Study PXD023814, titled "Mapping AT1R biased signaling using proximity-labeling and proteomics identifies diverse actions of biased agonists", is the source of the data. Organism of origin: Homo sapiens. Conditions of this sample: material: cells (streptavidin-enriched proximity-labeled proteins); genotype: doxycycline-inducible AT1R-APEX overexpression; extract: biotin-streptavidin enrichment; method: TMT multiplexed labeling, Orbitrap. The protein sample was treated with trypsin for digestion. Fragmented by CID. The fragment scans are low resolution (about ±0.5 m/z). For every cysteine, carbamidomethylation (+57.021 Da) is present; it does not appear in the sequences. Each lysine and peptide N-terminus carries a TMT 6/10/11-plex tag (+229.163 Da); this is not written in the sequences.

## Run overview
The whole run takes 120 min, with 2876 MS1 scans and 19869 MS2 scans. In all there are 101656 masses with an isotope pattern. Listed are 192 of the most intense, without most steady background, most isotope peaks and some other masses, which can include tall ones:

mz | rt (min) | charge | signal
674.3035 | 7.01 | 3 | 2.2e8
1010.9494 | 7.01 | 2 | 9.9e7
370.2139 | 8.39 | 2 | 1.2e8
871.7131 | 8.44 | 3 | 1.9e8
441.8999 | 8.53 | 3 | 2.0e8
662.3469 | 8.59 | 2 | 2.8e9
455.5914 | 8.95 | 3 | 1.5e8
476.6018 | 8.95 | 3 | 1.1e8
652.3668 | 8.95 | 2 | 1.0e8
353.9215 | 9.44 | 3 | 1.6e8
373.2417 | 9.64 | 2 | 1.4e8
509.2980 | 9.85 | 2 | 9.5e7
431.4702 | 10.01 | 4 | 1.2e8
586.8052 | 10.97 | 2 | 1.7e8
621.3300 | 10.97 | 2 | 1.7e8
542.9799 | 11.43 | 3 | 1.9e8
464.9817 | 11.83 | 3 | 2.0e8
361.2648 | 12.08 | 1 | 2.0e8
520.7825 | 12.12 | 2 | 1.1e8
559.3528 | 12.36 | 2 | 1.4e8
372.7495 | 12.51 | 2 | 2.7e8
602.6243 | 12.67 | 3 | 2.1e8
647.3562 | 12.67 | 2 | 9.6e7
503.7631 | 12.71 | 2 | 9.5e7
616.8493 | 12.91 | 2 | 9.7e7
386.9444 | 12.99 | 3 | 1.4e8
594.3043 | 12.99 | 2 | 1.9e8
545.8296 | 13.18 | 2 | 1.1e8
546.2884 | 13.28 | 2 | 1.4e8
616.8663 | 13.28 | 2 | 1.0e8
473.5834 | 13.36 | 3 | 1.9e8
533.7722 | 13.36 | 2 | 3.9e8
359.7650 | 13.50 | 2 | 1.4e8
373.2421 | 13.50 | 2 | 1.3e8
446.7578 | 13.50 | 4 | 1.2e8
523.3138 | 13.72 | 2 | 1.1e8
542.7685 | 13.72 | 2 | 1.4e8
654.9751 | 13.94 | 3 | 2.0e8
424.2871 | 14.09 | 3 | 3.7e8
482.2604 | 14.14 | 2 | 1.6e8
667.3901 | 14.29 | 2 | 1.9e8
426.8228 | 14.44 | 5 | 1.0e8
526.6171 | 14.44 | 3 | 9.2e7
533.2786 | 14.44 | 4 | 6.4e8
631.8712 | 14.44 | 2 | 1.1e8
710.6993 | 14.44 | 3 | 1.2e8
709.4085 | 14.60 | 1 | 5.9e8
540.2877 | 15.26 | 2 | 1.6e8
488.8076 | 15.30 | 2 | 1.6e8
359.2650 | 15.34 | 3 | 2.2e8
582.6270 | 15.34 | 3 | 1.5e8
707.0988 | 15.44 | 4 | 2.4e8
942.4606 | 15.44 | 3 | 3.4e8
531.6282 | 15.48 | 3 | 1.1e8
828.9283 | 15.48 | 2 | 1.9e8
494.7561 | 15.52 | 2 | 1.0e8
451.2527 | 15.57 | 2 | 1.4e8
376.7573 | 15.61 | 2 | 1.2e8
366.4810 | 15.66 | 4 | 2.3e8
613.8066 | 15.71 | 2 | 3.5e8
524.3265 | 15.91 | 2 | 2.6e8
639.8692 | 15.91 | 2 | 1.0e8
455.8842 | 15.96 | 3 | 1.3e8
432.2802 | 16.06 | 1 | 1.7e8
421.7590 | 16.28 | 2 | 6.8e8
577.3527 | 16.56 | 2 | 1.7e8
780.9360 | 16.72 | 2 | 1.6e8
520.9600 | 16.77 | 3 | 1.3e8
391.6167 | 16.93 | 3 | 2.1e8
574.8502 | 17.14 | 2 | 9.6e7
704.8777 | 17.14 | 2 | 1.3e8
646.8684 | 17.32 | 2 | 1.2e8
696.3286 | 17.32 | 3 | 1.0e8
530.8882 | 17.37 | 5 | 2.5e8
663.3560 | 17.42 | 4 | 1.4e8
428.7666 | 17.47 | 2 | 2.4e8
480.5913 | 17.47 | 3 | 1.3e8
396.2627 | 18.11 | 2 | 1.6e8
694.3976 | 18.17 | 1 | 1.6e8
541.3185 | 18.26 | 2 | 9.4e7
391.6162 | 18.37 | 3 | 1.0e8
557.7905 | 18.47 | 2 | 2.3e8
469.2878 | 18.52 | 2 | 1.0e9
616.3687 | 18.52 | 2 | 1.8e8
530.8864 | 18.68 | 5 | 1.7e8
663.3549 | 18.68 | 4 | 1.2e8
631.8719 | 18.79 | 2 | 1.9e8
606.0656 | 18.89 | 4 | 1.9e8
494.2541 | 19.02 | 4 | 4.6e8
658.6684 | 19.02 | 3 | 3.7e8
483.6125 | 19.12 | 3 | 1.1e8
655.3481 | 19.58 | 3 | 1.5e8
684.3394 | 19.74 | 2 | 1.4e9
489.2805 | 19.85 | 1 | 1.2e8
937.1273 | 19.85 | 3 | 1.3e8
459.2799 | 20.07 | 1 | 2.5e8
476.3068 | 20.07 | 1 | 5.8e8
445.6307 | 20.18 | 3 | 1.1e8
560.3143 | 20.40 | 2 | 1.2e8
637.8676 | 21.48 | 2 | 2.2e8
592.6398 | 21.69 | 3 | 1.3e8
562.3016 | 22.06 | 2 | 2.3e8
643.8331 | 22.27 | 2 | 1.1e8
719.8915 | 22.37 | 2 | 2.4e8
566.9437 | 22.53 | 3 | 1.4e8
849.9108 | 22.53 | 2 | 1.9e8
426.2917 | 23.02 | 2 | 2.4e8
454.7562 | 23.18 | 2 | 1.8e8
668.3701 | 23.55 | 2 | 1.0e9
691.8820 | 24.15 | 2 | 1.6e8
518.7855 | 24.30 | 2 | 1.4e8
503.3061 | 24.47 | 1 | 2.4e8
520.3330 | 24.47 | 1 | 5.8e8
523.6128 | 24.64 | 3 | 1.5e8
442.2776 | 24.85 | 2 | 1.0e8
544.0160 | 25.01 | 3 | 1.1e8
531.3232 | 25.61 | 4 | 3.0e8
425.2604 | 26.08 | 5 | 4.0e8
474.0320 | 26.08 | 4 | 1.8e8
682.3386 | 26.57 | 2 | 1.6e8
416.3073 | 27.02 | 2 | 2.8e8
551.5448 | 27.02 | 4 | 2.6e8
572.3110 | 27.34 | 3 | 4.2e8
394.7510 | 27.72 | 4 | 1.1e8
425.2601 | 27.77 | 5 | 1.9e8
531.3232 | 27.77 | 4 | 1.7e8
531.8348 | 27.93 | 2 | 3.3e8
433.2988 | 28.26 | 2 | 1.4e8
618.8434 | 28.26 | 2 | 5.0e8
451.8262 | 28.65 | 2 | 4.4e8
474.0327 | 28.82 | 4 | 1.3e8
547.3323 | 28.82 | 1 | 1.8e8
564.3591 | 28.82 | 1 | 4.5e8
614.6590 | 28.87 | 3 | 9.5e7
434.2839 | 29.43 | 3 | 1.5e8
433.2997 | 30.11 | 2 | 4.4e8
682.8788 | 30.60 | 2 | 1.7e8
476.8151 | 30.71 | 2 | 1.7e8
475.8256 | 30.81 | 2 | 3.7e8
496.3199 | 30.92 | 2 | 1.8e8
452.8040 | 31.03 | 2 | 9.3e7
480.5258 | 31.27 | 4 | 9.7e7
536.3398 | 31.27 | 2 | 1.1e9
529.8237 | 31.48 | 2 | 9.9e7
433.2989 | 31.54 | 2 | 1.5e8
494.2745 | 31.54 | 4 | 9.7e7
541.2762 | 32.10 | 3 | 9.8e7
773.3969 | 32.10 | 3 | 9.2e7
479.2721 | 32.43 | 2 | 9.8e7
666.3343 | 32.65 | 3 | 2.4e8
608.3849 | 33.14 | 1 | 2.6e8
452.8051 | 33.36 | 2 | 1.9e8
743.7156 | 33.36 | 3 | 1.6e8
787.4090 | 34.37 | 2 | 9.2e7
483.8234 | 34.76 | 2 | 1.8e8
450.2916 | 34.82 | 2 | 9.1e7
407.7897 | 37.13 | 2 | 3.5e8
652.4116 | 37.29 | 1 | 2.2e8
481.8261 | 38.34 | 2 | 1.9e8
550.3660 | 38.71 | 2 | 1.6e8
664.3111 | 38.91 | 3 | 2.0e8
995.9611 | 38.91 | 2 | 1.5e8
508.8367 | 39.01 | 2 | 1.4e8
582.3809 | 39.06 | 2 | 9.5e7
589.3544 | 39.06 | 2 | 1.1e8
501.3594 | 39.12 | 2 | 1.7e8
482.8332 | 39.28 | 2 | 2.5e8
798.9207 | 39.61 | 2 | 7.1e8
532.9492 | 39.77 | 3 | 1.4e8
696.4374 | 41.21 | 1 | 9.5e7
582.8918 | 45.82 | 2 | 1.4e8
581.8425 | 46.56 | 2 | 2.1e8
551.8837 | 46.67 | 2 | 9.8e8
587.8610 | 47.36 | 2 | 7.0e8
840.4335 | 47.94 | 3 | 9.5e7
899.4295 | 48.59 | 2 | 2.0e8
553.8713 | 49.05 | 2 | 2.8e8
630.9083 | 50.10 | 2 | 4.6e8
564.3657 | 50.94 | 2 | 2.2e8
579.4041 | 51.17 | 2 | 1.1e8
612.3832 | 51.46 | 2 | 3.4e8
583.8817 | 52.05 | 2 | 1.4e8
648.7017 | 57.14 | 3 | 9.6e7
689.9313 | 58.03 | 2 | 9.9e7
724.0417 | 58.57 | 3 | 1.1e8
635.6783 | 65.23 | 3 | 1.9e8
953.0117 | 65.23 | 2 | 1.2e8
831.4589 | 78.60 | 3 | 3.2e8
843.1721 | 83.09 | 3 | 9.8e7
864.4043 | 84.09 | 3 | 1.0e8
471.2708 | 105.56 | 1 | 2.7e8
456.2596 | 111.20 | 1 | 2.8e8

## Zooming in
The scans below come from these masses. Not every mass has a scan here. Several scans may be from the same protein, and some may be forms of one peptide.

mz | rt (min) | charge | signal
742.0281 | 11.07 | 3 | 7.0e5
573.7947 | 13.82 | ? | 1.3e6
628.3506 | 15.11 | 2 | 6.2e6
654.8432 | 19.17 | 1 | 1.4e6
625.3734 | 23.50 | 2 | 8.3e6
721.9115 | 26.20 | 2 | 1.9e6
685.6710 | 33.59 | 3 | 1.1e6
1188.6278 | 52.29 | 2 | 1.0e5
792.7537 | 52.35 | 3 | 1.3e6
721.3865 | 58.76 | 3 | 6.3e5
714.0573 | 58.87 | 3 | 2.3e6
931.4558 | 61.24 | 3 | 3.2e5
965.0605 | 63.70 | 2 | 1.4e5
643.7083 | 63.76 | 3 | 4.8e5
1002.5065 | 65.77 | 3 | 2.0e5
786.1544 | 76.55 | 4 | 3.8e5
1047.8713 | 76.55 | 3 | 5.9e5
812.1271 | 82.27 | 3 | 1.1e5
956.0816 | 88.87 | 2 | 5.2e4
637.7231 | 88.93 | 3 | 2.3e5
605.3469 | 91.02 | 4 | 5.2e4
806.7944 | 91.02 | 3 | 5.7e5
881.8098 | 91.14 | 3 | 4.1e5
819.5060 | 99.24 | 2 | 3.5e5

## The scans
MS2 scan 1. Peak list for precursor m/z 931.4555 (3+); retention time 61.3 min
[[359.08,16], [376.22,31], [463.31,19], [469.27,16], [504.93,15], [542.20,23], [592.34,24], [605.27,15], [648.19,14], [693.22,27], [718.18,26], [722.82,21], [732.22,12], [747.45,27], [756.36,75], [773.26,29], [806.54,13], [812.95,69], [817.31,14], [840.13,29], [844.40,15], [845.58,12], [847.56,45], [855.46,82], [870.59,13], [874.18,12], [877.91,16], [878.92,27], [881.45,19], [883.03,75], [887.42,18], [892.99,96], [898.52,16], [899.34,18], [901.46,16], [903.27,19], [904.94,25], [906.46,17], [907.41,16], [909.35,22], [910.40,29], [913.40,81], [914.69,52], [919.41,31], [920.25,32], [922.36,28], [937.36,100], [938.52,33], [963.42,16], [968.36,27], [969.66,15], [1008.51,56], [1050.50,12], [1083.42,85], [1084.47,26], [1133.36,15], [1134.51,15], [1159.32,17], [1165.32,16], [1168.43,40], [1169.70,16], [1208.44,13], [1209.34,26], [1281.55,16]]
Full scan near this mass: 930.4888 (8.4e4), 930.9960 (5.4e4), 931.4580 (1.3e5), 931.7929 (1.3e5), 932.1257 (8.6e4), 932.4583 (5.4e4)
Match: EMEHVLDPDSELCAPFTESK
Reliability: confident
Identified fragments:
359.08 b(1)
376.22 y(1)
463.31 y(2)
469.27 y(6)(2+)
504.93 y(7)(2+)
542.20 b(7)(2+)
592.34 y(3)
648.19 b(9)(2+)
693.22 y(4)
747.45 b(11)-18(2+)
756.36 b(11)(2+) or b(4)
812.95 b(12)(2+)
855.46 y(13)(2+)
892.99 b(13)(2+)
913.40 y(14)(2+)
919.41 b(14)-18(2+) or y(6)-18
937.36 y(6)
938.52 y(6)+i
968.36 b(6)
969.66 y(15)(2+)
1008.51 y(7)
1050.50 b(16)(2+)
1083.42 b(7)
1084.47 b(7)+i
1165.32 b(18)(2+)
1168.43 y(8)
1281.55 y(9)

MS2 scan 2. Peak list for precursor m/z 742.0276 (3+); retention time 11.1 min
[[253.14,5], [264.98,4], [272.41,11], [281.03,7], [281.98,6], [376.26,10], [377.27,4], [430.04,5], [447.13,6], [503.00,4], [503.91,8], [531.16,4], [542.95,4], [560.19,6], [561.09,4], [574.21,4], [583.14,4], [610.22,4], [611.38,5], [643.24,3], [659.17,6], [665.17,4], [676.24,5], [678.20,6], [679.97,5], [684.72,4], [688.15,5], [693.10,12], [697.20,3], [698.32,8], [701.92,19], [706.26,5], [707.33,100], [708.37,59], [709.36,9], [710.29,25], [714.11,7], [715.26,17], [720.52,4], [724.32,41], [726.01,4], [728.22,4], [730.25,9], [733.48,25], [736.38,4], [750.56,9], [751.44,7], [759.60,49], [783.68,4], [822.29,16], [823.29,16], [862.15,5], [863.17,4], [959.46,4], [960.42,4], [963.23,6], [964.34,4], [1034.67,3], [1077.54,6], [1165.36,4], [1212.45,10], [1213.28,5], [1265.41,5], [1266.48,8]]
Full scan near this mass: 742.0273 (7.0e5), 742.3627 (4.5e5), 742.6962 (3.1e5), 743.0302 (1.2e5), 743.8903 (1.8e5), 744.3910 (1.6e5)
Match: ETNCQTNSTHDPYAK
Reliability: confident
Identified fragments:
376.26 y(1)
447.13 y(2)
610.22 y(3)
693.10 b(10)-18(2+) or b(10)-17(2+)
701.92 b(10)(2+)
707.33 y(4)
708.37 y(4)+i
759.60 b(11)(2+)
822.29 y(5)
862.15 b(5)
959.46 y(6)
963.23 b(6)
964.34 b(6)+i
1077.54 b(7)
1265.41 b(9)

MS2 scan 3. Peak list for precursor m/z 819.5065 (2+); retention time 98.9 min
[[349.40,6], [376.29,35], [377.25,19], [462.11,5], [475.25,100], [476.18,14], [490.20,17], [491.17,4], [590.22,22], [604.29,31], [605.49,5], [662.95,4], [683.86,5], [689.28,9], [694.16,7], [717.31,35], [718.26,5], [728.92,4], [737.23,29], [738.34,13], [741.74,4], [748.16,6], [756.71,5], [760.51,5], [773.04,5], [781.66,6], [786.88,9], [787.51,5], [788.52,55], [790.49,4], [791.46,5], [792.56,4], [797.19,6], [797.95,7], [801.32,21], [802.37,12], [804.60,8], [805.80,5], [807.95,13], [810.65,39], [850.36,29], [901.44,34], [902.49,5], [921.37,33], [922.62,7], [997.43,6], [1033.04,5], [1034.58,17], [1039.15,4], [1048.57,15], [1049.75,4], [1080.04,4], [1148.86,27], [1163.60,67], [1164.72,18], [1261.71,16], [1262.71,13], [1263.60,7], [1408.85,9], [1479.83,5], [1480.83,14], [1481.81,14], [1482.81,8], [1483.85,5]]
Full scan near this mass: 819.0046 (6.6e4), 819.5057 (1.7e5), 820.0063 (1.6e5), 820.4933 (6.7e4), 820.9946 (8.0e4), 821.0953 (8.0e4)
Match: FINLALFDVK
Reliability: confident
Identified fragments:
376.29 y(1)
462.11 a(2)
475.25 y(2)
476.18 y(2)+i
490.20 b(2)
491.17 b(2)+i
590.22 y(3)
604.29 b(3)
689.28 a(4)
717.31 b(4)
718.26 b(4)+i
737.23 y(4)
738.34 y(4)+i
760.51 a(5)
788.52 b(5)
810.65 p-18(2+)
850.36 y(5)
901.44 b(6)
902.49 b(6)+i
921.37 y(6)
1034.58 y(7)
1048.57 b(7)
1049.75 b(7)+i
1148.86 y(8)
1163.60 b(8)
1164.72 b(8)+i
1261.71 y(9)

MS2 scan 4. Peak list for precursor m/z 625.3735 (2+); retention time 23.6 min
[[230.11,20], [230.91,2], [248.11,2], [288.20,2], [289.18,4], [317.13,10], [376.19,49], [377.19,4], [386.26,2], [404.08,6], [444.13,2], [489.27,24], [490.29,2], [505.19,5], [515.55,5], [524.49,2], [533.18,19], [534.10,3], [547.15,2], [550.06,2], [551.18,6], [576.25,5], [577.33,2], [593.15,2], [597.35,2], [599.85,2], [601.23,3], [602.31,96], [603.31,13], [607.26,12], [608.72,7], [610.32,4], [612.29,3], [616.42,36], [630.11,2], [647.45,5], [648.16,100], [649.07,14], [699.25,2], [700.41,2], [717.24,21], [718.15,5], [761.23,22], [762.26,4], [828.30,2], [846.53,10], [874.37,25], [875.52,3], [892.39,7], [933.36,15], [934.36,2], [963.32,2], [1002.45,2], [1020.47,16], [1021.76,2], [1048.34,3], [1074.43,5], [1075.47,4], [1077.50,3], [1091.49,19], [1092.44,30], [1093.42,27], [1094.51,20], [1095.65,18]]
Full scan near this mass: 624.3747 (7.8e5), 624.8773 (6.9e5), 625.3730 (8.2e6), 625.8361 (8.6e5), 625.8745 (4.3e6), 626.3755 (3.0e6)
Match: SSEDILK
Reliability: likely
Lower-ranked matches: SSEDIIK (unlikely)
The sequence fits with Ile and with Leu.
Identified fragments (top candidate):
289.18 a(1)
317.13 b(1)
376.19 y(1)
377.19 y(1)+i
404.08 b(2)
489.27 y(2)
490.29 y(2)+i
505.19 a(3)
533.18 b(3)
534.10 b(3)+i
602.31 y(3)
603.31 y(3)+i
616.42 p-18(2+)
630.11 b(4)-18
648.16 b(4)
649.07 b(4)+i
717.24 y(4)
718.15 y(4)+i
761.23 b(5)
762.26 b(5)+i
828.30 y(5)-18
846.53 y(5)
874.37 b(6)
875.52 b(6)+i
933.36 y(6)
934.36 y(6)+i

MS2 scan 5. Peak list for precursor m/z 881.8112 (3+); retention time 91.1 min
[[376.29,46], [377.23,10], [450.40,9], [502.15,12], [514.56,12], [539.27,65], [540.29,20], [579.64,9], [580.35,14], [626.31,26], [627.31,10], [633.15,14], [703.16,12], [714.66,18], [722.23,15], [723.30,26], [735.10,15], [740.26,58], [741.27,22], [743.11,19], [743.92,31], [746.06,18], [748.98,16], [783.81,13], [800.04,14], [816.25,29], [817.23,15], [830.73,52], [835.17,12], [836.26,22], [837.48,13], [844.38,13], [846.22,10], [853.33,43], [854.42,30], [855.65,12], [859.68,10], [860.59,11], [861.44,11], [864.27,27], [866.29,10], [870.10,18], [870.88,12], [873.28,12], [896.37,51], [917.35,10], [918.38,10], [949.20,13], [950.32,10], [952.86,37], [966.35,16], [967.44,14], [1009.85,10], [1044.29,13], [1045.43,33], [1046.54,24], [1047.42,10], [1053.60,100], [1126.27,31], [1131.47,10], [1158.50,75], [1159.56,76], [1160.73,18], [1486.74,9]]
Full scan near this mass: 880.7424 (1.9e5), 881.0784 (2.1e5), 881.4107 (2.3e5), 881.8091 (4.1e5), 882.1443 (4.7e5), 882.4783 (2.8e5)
Match: YFYLTQLPDGSYILNSYK
Reliability: confident
Identified fragments:
376.29 y(1)
377.23 y(1)+i
539.27 y(2)
626.31 y(3)
627.31 y(3)+i
703.16 b(3)
714.66 b(10)(2+)
722.23 y(4)-18
723.30 y(4)-17
740.26 y(4)
741.27 y(4)+i
748.98 b(11)-18(2+)
800.04 y(12)(2+)
816.25 b(4)
817.23 b(4)+i
853.33 y(5)
854.42 y(5)+i
864.27 y(13)(2+)
896.37 b(13)(2+)
917.35 b(5)
952.86 b(14)(2+)
966.35 y(6)
1009.85 b(15)(2+)
1045.43 b(6)
1046.54 b(6)+i
1126.27 y(17)(2+)
1158.50 b(7)

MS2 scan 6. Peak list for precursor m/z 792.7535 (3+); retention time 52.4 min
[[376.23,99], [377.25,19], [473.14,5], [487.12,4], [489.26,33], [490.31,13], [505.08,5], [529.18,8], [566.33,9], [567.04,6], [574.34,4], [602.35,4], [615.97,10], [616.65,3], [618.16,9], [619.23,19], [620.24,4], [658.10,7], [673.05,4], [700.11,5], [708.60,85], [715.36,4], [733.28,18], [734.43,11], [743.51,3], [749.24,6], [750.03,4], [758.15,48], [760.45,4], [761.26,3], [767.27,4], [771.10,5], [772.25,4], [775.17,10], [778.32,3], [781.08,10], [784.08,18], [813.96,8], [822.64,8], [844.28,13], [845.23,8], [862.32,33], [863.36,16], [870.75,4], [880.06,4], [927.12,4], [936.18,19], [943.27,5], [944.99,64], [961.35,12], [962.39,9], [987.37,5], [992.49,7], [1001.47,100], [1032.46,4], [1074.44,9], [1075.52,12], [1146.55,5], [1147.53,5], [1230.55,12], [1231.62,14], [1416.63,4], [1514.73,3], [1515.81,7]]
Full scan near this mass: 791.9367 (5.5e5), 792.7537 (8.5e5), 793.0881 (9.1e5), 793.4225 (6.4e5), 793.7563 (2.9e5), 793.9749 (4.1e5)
Match: FQNPQTEGVNAVEDEIK
Reliability: confident
Identified fragments:
376.23 y(1)
487.12 b(2)-18
489.26 y(2)
490.31 y(2)+i
505.08 b(2)
566.33 b(8)(2+)
602.35 b(3)-17
615.97 b(9)(2+)
618.16 y(3)
619.23 b(3)
620.24 b(3)+i
673.05 b(10)(2+)
708.60 b(11)(2+)
715.36 y(4)-18
733.28 y(4)
734.43 y(4)+i
758.15 b(12)(2+)
844.28 b(5)
845.23 b(5)+i
862.32 y(5)
863.36 y(5)+i
936.18 y(15)(2+) or b(15)-17(2+)
961.35 y(6)
962.39 y(6)+i
1001.47 b(16)(2+)
1032.46 y(7)
1074.44 b(7)
1146.55 y(8)
1230.55 b(9)
1514.73 b(12)

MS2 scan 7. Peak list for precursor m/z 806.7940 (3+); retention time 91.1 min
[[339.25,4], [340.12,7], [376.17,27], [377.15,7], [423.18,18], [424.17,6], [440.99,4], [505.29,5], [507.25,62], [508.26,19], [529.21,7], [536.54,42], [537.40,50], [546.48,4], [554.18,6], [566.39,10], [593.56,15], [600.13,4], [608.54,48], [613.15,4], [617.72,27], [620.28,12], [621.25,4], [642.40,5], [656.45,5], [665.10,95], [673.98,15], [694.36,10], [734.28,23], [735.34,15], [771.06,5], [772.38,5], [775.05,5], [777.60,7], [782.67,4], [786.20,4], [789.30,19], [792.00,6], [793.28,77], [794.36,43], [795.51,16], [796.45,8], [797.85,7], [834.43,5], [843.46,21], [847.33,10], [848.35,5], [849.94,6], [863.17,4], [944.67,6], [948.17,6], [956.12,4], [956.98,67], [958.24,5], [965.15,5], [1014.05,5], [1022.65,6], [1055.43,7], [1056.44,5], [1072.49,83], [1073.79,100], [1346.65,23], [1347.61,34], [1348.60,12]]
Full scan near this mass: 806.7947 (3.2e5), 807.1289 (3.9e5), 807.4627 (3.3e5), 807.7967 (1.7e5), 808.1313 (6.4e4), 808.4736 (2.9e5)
Match: MSFVVPNQTLPQLNIMK
Reliability: confident
Identified fragments:
376.17 y(1)
377.15 y(1)+i
507.25 y(2)
508.26 y(2)+i
593.56 y(8)(2+)
608.54 b(9)-18(2+)
617.72 b(9)(2+)
620.28 y(3)
621.25 y(3)+i
665.10 b(10)-18(2+)
673.98 b(10)(2+)
694.36 b(4)
734.28 y(4)
793.28 b(5)
794.36 b(5)+i
843.46 b(13)(2+)
847.33 y(5)
848.35 y(5)+i
956.98 b(15)(2+)
1072.49 y(7)
1346.65 b(10)

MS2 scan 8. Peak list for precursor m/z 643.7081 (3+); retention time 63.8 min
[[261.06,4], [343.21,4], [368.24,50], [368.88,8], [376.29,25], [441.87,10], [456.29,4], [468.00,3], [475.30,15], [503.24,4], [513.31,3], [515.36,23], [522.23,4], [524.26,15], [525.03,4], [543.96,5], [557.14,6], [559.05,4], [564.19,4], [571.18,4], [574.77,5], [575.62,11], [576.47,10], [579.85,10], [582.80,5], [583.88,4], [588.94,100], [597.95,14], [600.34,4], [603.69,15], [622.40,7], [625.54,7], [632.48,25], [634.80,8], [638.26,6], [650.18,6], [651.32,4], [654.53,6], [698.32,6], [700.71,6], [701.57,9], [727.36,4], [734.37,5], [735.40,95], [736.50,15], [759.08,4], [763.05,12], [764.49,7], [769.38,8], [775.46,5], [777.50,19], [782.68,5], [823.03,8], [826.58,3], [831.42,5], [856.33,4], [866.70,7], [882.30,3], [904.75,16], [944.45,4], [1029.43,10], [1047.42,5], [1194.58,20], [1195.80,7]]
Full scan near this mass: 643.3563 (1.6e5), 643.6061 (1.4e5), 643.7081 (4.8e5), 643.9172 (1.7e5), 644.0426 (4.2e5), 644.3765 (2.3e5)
Match: TILTTSNSFPYVK
Reliability: confident
Identified fragments:
368.24 y(4)(2+)
376.29 y(1)
441.87 y(5)(2+)
475.30 y(2)
515.36 b(8)-18(2+)
524.26 b(8)(2+)
588.94 b(9)-18(2+)
597.95 b(9)(2+)
638.26 y(3)
735.40 y(4)
736.50 y(4)+i
777.50 b(12)(2+)
1047.42 b(8)
1194.58 b(9)

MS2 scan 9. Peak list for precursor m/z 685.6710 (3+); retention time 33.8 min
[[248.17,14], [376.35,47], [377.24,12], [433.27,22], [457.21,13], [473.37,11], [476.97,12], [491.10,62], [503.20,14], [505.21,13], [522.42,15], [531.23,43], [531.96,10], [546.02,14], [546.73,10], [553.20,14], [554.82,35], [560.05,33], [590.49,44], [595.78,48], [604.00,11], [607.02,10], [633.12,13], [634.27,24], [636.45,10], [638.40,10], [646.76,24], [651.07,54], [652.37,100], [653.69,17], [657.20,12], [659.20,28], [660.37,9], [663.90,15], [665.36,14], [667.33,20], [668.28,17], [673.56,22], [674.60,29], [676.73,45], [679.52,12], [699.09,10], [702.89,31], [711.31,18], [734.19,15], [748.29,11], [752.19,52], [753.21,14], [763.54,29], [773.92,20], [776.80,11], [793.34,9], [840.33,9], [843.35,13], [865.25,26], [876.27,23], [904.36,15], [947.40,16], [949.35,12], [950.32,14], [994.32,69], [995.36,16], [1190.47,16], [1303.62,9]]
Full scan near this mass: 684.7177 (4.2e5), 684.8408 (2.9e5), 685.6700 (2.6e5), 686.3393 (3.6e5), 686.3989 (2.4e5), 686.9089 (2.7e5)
Match: CSQEMEPVITCDK
Reliability: confident
Identified fragments:
376.35 y(1)
377.24 y(1)+i
433.27 y(5)(2+) or b(5)(2+)
476.97 b(2)
491.10 y(2)
531.23 y(7)(2+)
546.02 b(7)(2+)
595.78 y(8)(2+) or b(8)(2+)
633.12 y(3)-18
651.07 y(3)
652.37 b(9)(2+)
679.52 p-18(3+)
702.89 b(10)(2+)
734.19 b(4)
752.19 y(4)
753.21 y(4)+i
773.92 b(11)-18(2+)
840.33 b(12)(2+)
865.25 y(5) or b(5)
994.32 b(6)
995.36 b(6)+i
1190.47 y(8) or b(8)

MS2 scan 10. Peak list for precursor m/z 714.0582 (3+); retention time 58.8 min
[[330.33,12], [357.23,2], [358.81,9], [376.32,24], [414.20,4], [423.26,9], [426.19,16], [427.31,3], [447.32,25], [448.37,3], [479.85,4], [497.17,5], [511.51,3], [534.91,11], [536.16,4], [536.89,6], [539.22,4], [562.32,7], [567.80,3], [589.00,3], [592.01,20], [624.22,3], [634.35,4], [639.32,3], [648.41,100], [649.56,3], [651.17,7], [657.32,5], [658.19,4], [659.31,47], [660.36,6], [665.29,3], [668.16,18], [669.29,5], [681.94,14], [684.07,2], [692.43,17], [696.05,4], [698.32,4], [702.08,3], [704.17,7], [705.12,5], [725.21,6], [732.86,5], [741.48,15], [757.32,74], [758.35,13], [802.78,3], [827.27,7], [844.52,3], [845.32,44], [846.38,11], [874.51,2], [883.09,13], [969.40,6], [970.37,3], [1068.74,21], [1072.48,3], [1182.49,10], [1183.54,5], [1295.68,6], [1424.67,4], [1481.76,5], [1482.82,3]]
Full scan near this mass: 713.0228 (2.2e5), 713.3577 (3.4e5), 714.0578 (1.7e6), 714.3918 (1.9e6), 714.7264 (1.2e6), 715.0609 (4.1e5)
Match: VDVDVPDVNIEGPDAK
Reliability: confident
Identified fragments:
330.33 y(4)(2+)
358.81 y(5)(2+)
376.32 y(1)
423.26 y(6)(2+)
426.19 b(2)-18
427.31 b(2)-18+i
447.32 y(2)
448.37 y(2)+i
479.85 y(7)(2+)
534.91 b(8)(2+)
536.89 y(8)(2+)
562.32 y(3)
592.01 b(9)(2+)
639.32 b(10)-18(2+)
648.41 b(10)(2+)
659.31 y(4)
660.36 y(4)+i
692.43 y(11)(2+)
698.32 y(5)-18
741.48 b(12)(2+)
757.32 b(5)
758.35 b(5)+i
845.32 y(6)
846.38 y(6)+i
883.09 b(15)(2+)
969.40 b(7)
970.37 b(7)+i
1068.74 b(8)
1072.48 y(8)
1182.49 b(9)
1183.54 b(9)+i
1295.68 b(10)
1424.67 b(11)
1481.76 b(12)

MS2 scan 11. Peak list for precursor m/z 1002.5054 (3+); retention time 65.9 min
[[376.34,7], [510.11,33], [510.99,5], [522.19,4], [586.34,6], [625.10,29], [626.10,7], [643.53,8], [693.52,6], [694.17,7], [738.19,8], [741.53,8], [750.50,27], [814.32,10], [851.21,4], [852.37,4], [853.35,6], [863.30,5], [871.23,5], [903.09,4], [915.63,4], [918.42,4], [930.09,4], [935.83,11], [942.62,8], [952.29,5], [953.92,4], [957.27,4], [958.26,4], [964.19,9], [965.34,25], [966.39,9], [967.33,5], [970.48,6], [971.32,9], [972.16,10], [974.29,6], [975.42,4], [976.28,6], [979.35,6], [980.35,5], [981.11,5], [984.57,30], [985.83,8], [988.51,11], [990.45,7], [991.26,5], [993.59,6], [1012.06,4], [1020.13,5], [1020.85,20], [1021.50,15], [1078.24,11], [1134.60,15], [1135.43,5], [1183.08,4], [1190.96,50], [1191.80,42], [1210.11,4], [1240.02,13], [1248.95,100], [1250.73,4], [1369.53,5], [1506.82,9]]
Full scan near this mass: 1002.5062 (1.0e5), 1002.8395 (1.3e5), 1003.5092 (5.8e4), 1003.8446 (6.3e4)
Match: REDAITQQNTIQNEAVNLLDPGSSY
Reliability: confident
Identified fragments:
510.11 y(5)
510.99 y(5)+i
522.19 b(7)(2+)
586.34 b(8)(2+)
625.10 y(6)
626.10 y(6)+i
643.53 b(9)(2+)
738.19 y(7)
750.50 b(11)(2+)
814.32 b(5) or b(12)(2+)
851.21 y(8)
935.83 b(14)(2+)
965.34 y(9)
966.39 y(9)+i
971.32 b(15)(2+)
1020.85 b(16)(2+)
1078.24 b(17)(2+)
1134.60 b(18)(2+)
1190.96 b(19)(2+)
1240.02 b(20)-17(2+) or b(20)-18(2+)
1248.95 b(20)(2+)

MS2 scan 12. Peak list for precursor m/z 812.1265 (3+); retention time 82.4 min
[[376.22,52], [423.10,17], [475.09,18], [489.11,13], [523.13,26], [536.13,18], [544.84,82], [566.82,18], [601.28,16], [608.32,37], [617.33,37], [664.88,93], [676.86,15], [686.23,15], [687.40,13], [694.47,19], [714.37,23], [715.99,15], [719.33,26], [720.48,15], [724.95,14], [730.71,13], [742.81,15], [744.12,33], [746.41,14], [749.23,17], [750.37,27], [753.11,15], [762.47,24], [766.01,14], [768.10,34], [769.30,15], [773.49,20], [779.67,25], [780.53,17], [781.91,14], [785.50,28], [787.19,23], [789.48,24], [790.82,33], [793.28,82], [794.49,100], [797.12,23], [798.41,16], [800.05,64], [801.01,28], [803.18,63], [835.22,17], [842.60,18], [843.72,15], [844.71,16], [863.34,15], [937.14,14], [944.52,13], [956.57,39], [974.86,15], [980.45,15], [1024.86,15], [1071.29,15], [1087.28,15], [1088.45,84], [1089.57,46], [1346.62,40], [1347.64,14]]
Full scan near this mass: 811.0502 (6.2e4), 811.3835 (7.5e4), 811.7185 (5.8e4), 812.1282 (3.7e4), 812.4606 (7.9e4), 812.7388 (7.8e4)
Against scan 7, this peptide measures about 16.00 Da heavier. The peaks in common include scan 7's b(5), b(9)(2+), b(10), b(15)(2+) and y(1). Moved by the same mass, divided by the ion's charge: that scan's y(2) to 523.13, y(4) to 750.37, y(5) to 863.34, y(7) to 1088.45, y(8)(2+) to 601.28.
Match: MSFVVPNQTLPQLNIM(ox)K
Reliability: confident
Identified fragments:
376.22 y(1)
523.13 y(2)
544.84 y(7)(2+)
566.82 b(8)(2+)
601.28 y(8)(2+)
608.32 b(9)-18(2+)
617.33 b(9)(2+)
664.88 b(10)-18(2+)
715.99 y(10)(2+)
750.37 y(4)
793.28 b(5)
863.34 y(5)
956.57 b(15)(2+)
1088.45 y(7)
1089.57 y(7)+i
1346.62 b(10)
1347.64 b(10)+i

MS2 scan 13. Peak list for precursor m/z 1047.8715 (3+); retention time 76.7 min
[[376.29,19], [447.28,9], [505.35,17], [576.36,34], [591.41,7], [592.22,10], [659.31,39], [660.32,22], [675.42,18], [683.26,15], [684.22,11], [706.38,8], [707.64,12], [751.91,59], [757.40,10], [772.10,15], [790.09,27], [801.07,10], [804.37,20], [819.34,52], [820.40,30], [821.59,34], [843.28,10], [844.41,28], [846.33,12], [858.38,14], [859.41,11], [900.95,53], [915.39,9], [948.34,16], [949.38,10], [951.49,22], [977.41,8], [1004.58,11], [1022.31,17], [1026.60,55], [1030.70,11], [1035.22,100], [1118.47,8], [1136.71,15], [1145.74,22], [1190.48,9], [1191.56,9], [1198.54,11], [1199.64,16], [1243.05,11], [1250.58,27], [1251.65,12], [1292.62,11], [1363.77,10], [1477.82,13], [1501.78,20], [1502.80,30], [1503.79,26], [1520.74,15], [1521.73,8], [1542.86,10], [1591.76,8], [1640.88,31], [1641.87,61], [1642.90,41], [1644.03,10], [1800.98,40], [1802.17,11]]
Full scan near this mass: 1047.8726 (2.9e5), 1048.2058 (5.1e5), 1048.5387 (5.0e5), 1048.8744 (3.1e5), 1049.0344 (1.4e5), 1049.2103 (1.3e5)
Match: LEGDLTGPSVDVEVPDVELECPDAK
Reliability: probable
Identified fragments:
376.29 y(1)
447.28 y(2)
659.31 y(4)
660.32 y(4)+i
706.38 b(12)(2+)
757.40 b(5)
801.07 y(12)(2+)
819.34 y(5)
820.40 y(5)+i
858.38 b(6)
915.39 b(7) or y(14)(2+)
948.34 y(6)
949.38 y(6)+i
1022.31 y(16)(2+)
1190.48 y(8)
1191.56 y(8)+i
1198.54 b(10)
1501.78 y(11)
1640.88 b(14)

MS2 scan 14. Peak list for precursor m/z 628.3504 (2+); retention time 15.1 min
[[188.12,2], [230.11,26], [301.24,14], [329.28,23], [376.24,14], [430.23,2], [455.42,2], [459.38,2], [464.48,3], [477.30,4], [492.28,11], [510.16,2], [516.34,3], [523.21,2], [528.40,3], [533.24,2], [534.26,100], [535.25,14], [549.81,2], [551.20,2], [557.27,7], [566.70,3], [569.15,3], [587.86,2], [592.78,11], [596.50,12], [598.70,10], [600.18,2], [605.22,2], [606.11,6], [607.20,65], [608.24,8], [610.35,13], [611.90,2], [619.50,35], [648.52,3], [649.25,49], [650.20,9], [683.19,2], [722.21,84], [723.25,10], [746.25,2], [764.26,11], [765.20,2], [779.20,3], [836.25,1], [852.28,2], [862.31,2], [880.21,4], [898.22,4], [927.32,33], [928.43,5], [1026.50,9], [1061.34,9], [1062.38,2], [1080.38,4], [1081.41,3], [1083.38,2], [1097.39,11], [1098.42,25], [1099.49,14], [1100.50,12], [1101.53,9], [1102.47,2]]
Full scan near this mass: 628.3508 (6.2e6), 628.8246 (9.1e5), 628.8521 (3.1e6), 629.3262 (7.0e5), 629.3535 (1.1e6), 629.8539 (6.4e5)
Match: VYDDGTK
Reliability: confident
Identified fragments:
301.24 a(1)
329.28 b(1)
376.24 y(1)
477.30 y(2)
492.28 b(2)
516.34 y(3)-18
534.26 y(3)
535.25 y(3)+i
607.20 b(3)
608.24 b(3)+i
619.50 p-18(2+)
649.25 y(4)
650.20 y(4)+i
722.21 b(4)
723.25 b(4)+i
746.25 y(5)-18
764.26 y(5)
765.20 y(5)+i
779.20 b(5)
862.31 b(6)-18
880.21 b(6)
927.32 y(6)
928.43 y(6)+i

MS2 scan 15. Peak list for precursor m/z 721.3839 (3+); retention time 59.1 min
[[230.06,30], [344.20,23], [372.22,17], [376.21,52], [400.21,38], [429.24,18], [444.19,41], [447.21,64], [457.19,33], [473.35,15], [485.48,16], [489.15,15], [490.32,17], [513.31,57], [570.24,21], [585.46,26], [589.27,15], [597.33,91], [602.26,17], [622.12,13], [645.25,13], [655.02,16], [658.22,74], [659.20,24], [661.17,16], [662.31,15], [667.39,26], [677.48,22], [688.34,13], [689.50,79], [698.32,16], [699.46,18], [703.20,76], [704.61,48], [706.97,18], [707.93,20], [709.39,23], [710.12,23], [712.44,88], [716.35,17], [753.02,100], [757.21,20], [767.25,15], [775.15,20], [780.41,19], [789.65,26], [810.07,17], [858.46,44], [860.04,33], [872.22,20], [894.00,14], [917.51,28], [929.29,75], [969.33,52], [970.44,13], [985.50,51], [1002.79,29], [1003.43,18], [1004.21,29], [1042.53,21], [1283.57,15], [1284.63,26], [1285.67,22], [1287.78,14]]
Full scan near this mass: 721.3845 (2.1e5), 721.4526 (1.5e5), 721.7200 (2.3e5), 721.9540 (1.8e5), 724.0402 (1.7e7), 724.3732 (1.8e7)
Relative to scan 10, this peptide measures about 21.98 Da heavier. Recurring here: scan 10's b(5), b(7), y(1) and y(2). Moved by the same mass, divided by the ion's charge: scan 10's b(15)(2+) to 894.00, y(11)(2+) to 703.20.
Match: VDVDVPDVNIEGPDAK, carrying a sodium ion in place of a proton (+21.982 Da) at an undetermined site
Reliability: probable
Identified fragments:
376.21 y(1)
429.24 y(2)-18
444.19 b(2)
447.21 y(2)
597.33 y(9)(2+)
655.02 y(10)(2+)
658.22 b(4)
659.20 b(4)+i
698.32 y(5)-18
703.20 y(11)(2+)
716.35 y(5)
753.02 y(12)(2+)
757.21 b(5)
858.46 b(14)(2+)
860.04 y(14)(2+)
894.00 b(15)(2+)
917.51 y(15)(2+)
969.33 b(7)
970.44 b(7)+i

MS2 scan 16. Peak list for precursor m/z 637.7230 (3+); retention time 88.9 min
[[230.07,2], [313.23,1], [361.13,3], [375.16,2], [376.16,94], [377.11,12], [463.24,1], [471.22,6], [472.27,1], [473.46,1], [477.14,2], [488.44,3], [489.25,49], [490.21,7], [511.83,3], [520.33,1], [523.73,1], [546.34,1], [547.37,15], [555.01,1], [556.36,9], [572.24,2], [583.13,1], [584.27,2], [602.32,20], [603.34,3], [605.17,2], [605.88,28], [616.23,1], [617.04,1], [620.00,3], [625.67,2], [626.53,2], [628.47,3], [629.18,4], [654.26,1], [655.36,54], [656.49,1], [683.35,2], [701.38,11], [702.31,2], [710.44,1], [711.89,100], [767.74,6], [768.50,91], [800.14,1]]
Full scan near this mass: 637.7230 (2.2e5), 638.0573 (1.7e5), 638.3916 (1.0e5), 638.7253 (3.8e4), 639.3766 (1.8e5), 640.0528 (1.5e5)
Match: MPPPPGFSAVVLLK
Reliability: confident
Identified fragments:
361.13 b(1)
376.16 y(1)
377.11 y(1)+i
477.14 b(7)(2+)
489.25 y(2)
490.21 y(2)+i
511.83 b(8)-18(2+)
547.37 b(9)-18(2+)
556.36 b(9)(2+)
584.27 y(3)-18
602.32 y(3)
603.34 y(3)+i
605.88 b(10)(2+)
655.36 b(11)(2+)
701.38 y(4)
702.31 y(4)+i
711.89 b(12)(2+)
768.50 b(13)(2+)

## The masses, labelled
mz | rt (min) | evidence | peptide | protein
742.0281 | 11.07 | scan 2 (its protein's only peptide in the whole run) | ETNCQTNSTHDPYAK | CYP4X1 (rests on one peptide)
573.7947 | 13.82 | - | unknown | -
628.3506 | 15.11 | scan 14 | VYDDGTK | PALM2AKAP2 (or a close relative)
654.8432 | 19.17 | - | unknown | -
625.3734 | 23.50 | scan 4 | SSEDILK (I or L uncertain) | DOCK11 (or a close relative)
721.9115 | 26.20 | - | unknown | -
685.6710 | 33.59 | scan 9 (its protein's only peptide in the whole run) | CSQEMEPVITCDK | SGCE (rests on one peptide)
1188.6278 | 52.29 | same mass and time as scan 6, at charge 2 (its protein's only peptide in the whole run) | FQNPQTEGVNAVEDEIK | AAK1 (rests on one peptide)
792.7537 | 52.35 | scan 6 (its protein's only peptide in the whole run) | FQNPQTEGVNAVEDEIK | AAK1 (rests on one peptide)
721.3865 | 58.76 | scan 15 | VDVDVPDVNIEGPDAK with a sodium ion in place of a proton (+21.982 Da); the site is not settled | AHNAK
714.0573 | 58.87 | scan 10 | VDVDVPDVNIEGPDAK | AHNAK
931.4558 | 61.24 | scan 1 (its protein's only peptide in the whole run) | EMEHVLDPDSELCAPFTESK | KIAA1549L (rests on one peptide)
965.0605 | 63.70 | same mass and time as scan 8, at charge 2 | TILTTSNSFPYVK | DOCK11
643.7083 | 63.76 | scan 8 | TILTTSNSFPYVK | DOCK11
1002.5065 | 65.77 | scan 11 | REDAITQQNTIQNEAVNLLDPGSSY | PAWR
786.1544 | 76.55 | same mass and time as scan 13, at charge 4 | LEGDLTGPSVDVEVPDVELECPDAK | AHNAK
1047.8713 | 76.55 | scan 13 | LEGDLTGPSVDVEVPDVELECPDAK | AHNAK
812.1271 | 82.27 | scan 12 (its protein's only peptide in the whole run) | MSFVVPNQTLPQLNIM(ox)K | OCRL (rests on one peptide)
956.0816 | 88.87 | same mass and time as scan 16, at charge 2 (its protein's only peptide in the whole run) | MPPPPGFSAVVLLK | ZNF598 (rests on one peptide)
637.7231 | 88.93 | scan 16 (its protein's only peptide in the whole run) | MPPPPGFSAVVLLK | ZNF598 (rests on one peptide)
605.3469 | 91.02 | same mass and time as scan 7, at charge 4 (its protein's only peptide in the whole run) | MSFVVPNQTLPQLNIMK | OCRL (rests on one peptide)
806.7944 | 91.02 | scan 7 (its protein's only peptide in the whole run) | MSFVVPNQTLPQLNIMK | OCRL (rests on one peptide)
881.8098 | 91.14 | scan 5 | YFYLTQLPDGSYILNSYK | DOCK11
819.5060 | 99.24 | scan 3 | FINLALFDVK | DOCK11

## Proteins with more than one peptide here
- Scans 3, 4, 5 and 8: 4 peptides of Dedicator of cytokinesis protein 11 (DOCK11, Q5JSL3). These scans cover residues 192-209, 397-406, 560-566 and 1887-1899 of its 2073 residues. 1 of the peptides could also come from a close relative.
- Scans 10, 13 and 15: 2 peptides of Neuroblast differentiation-associated protein AHNAK (AHNAK, Q09666). These scans cover residues 2142-2166 and 3186-3201 of its 5890 residues.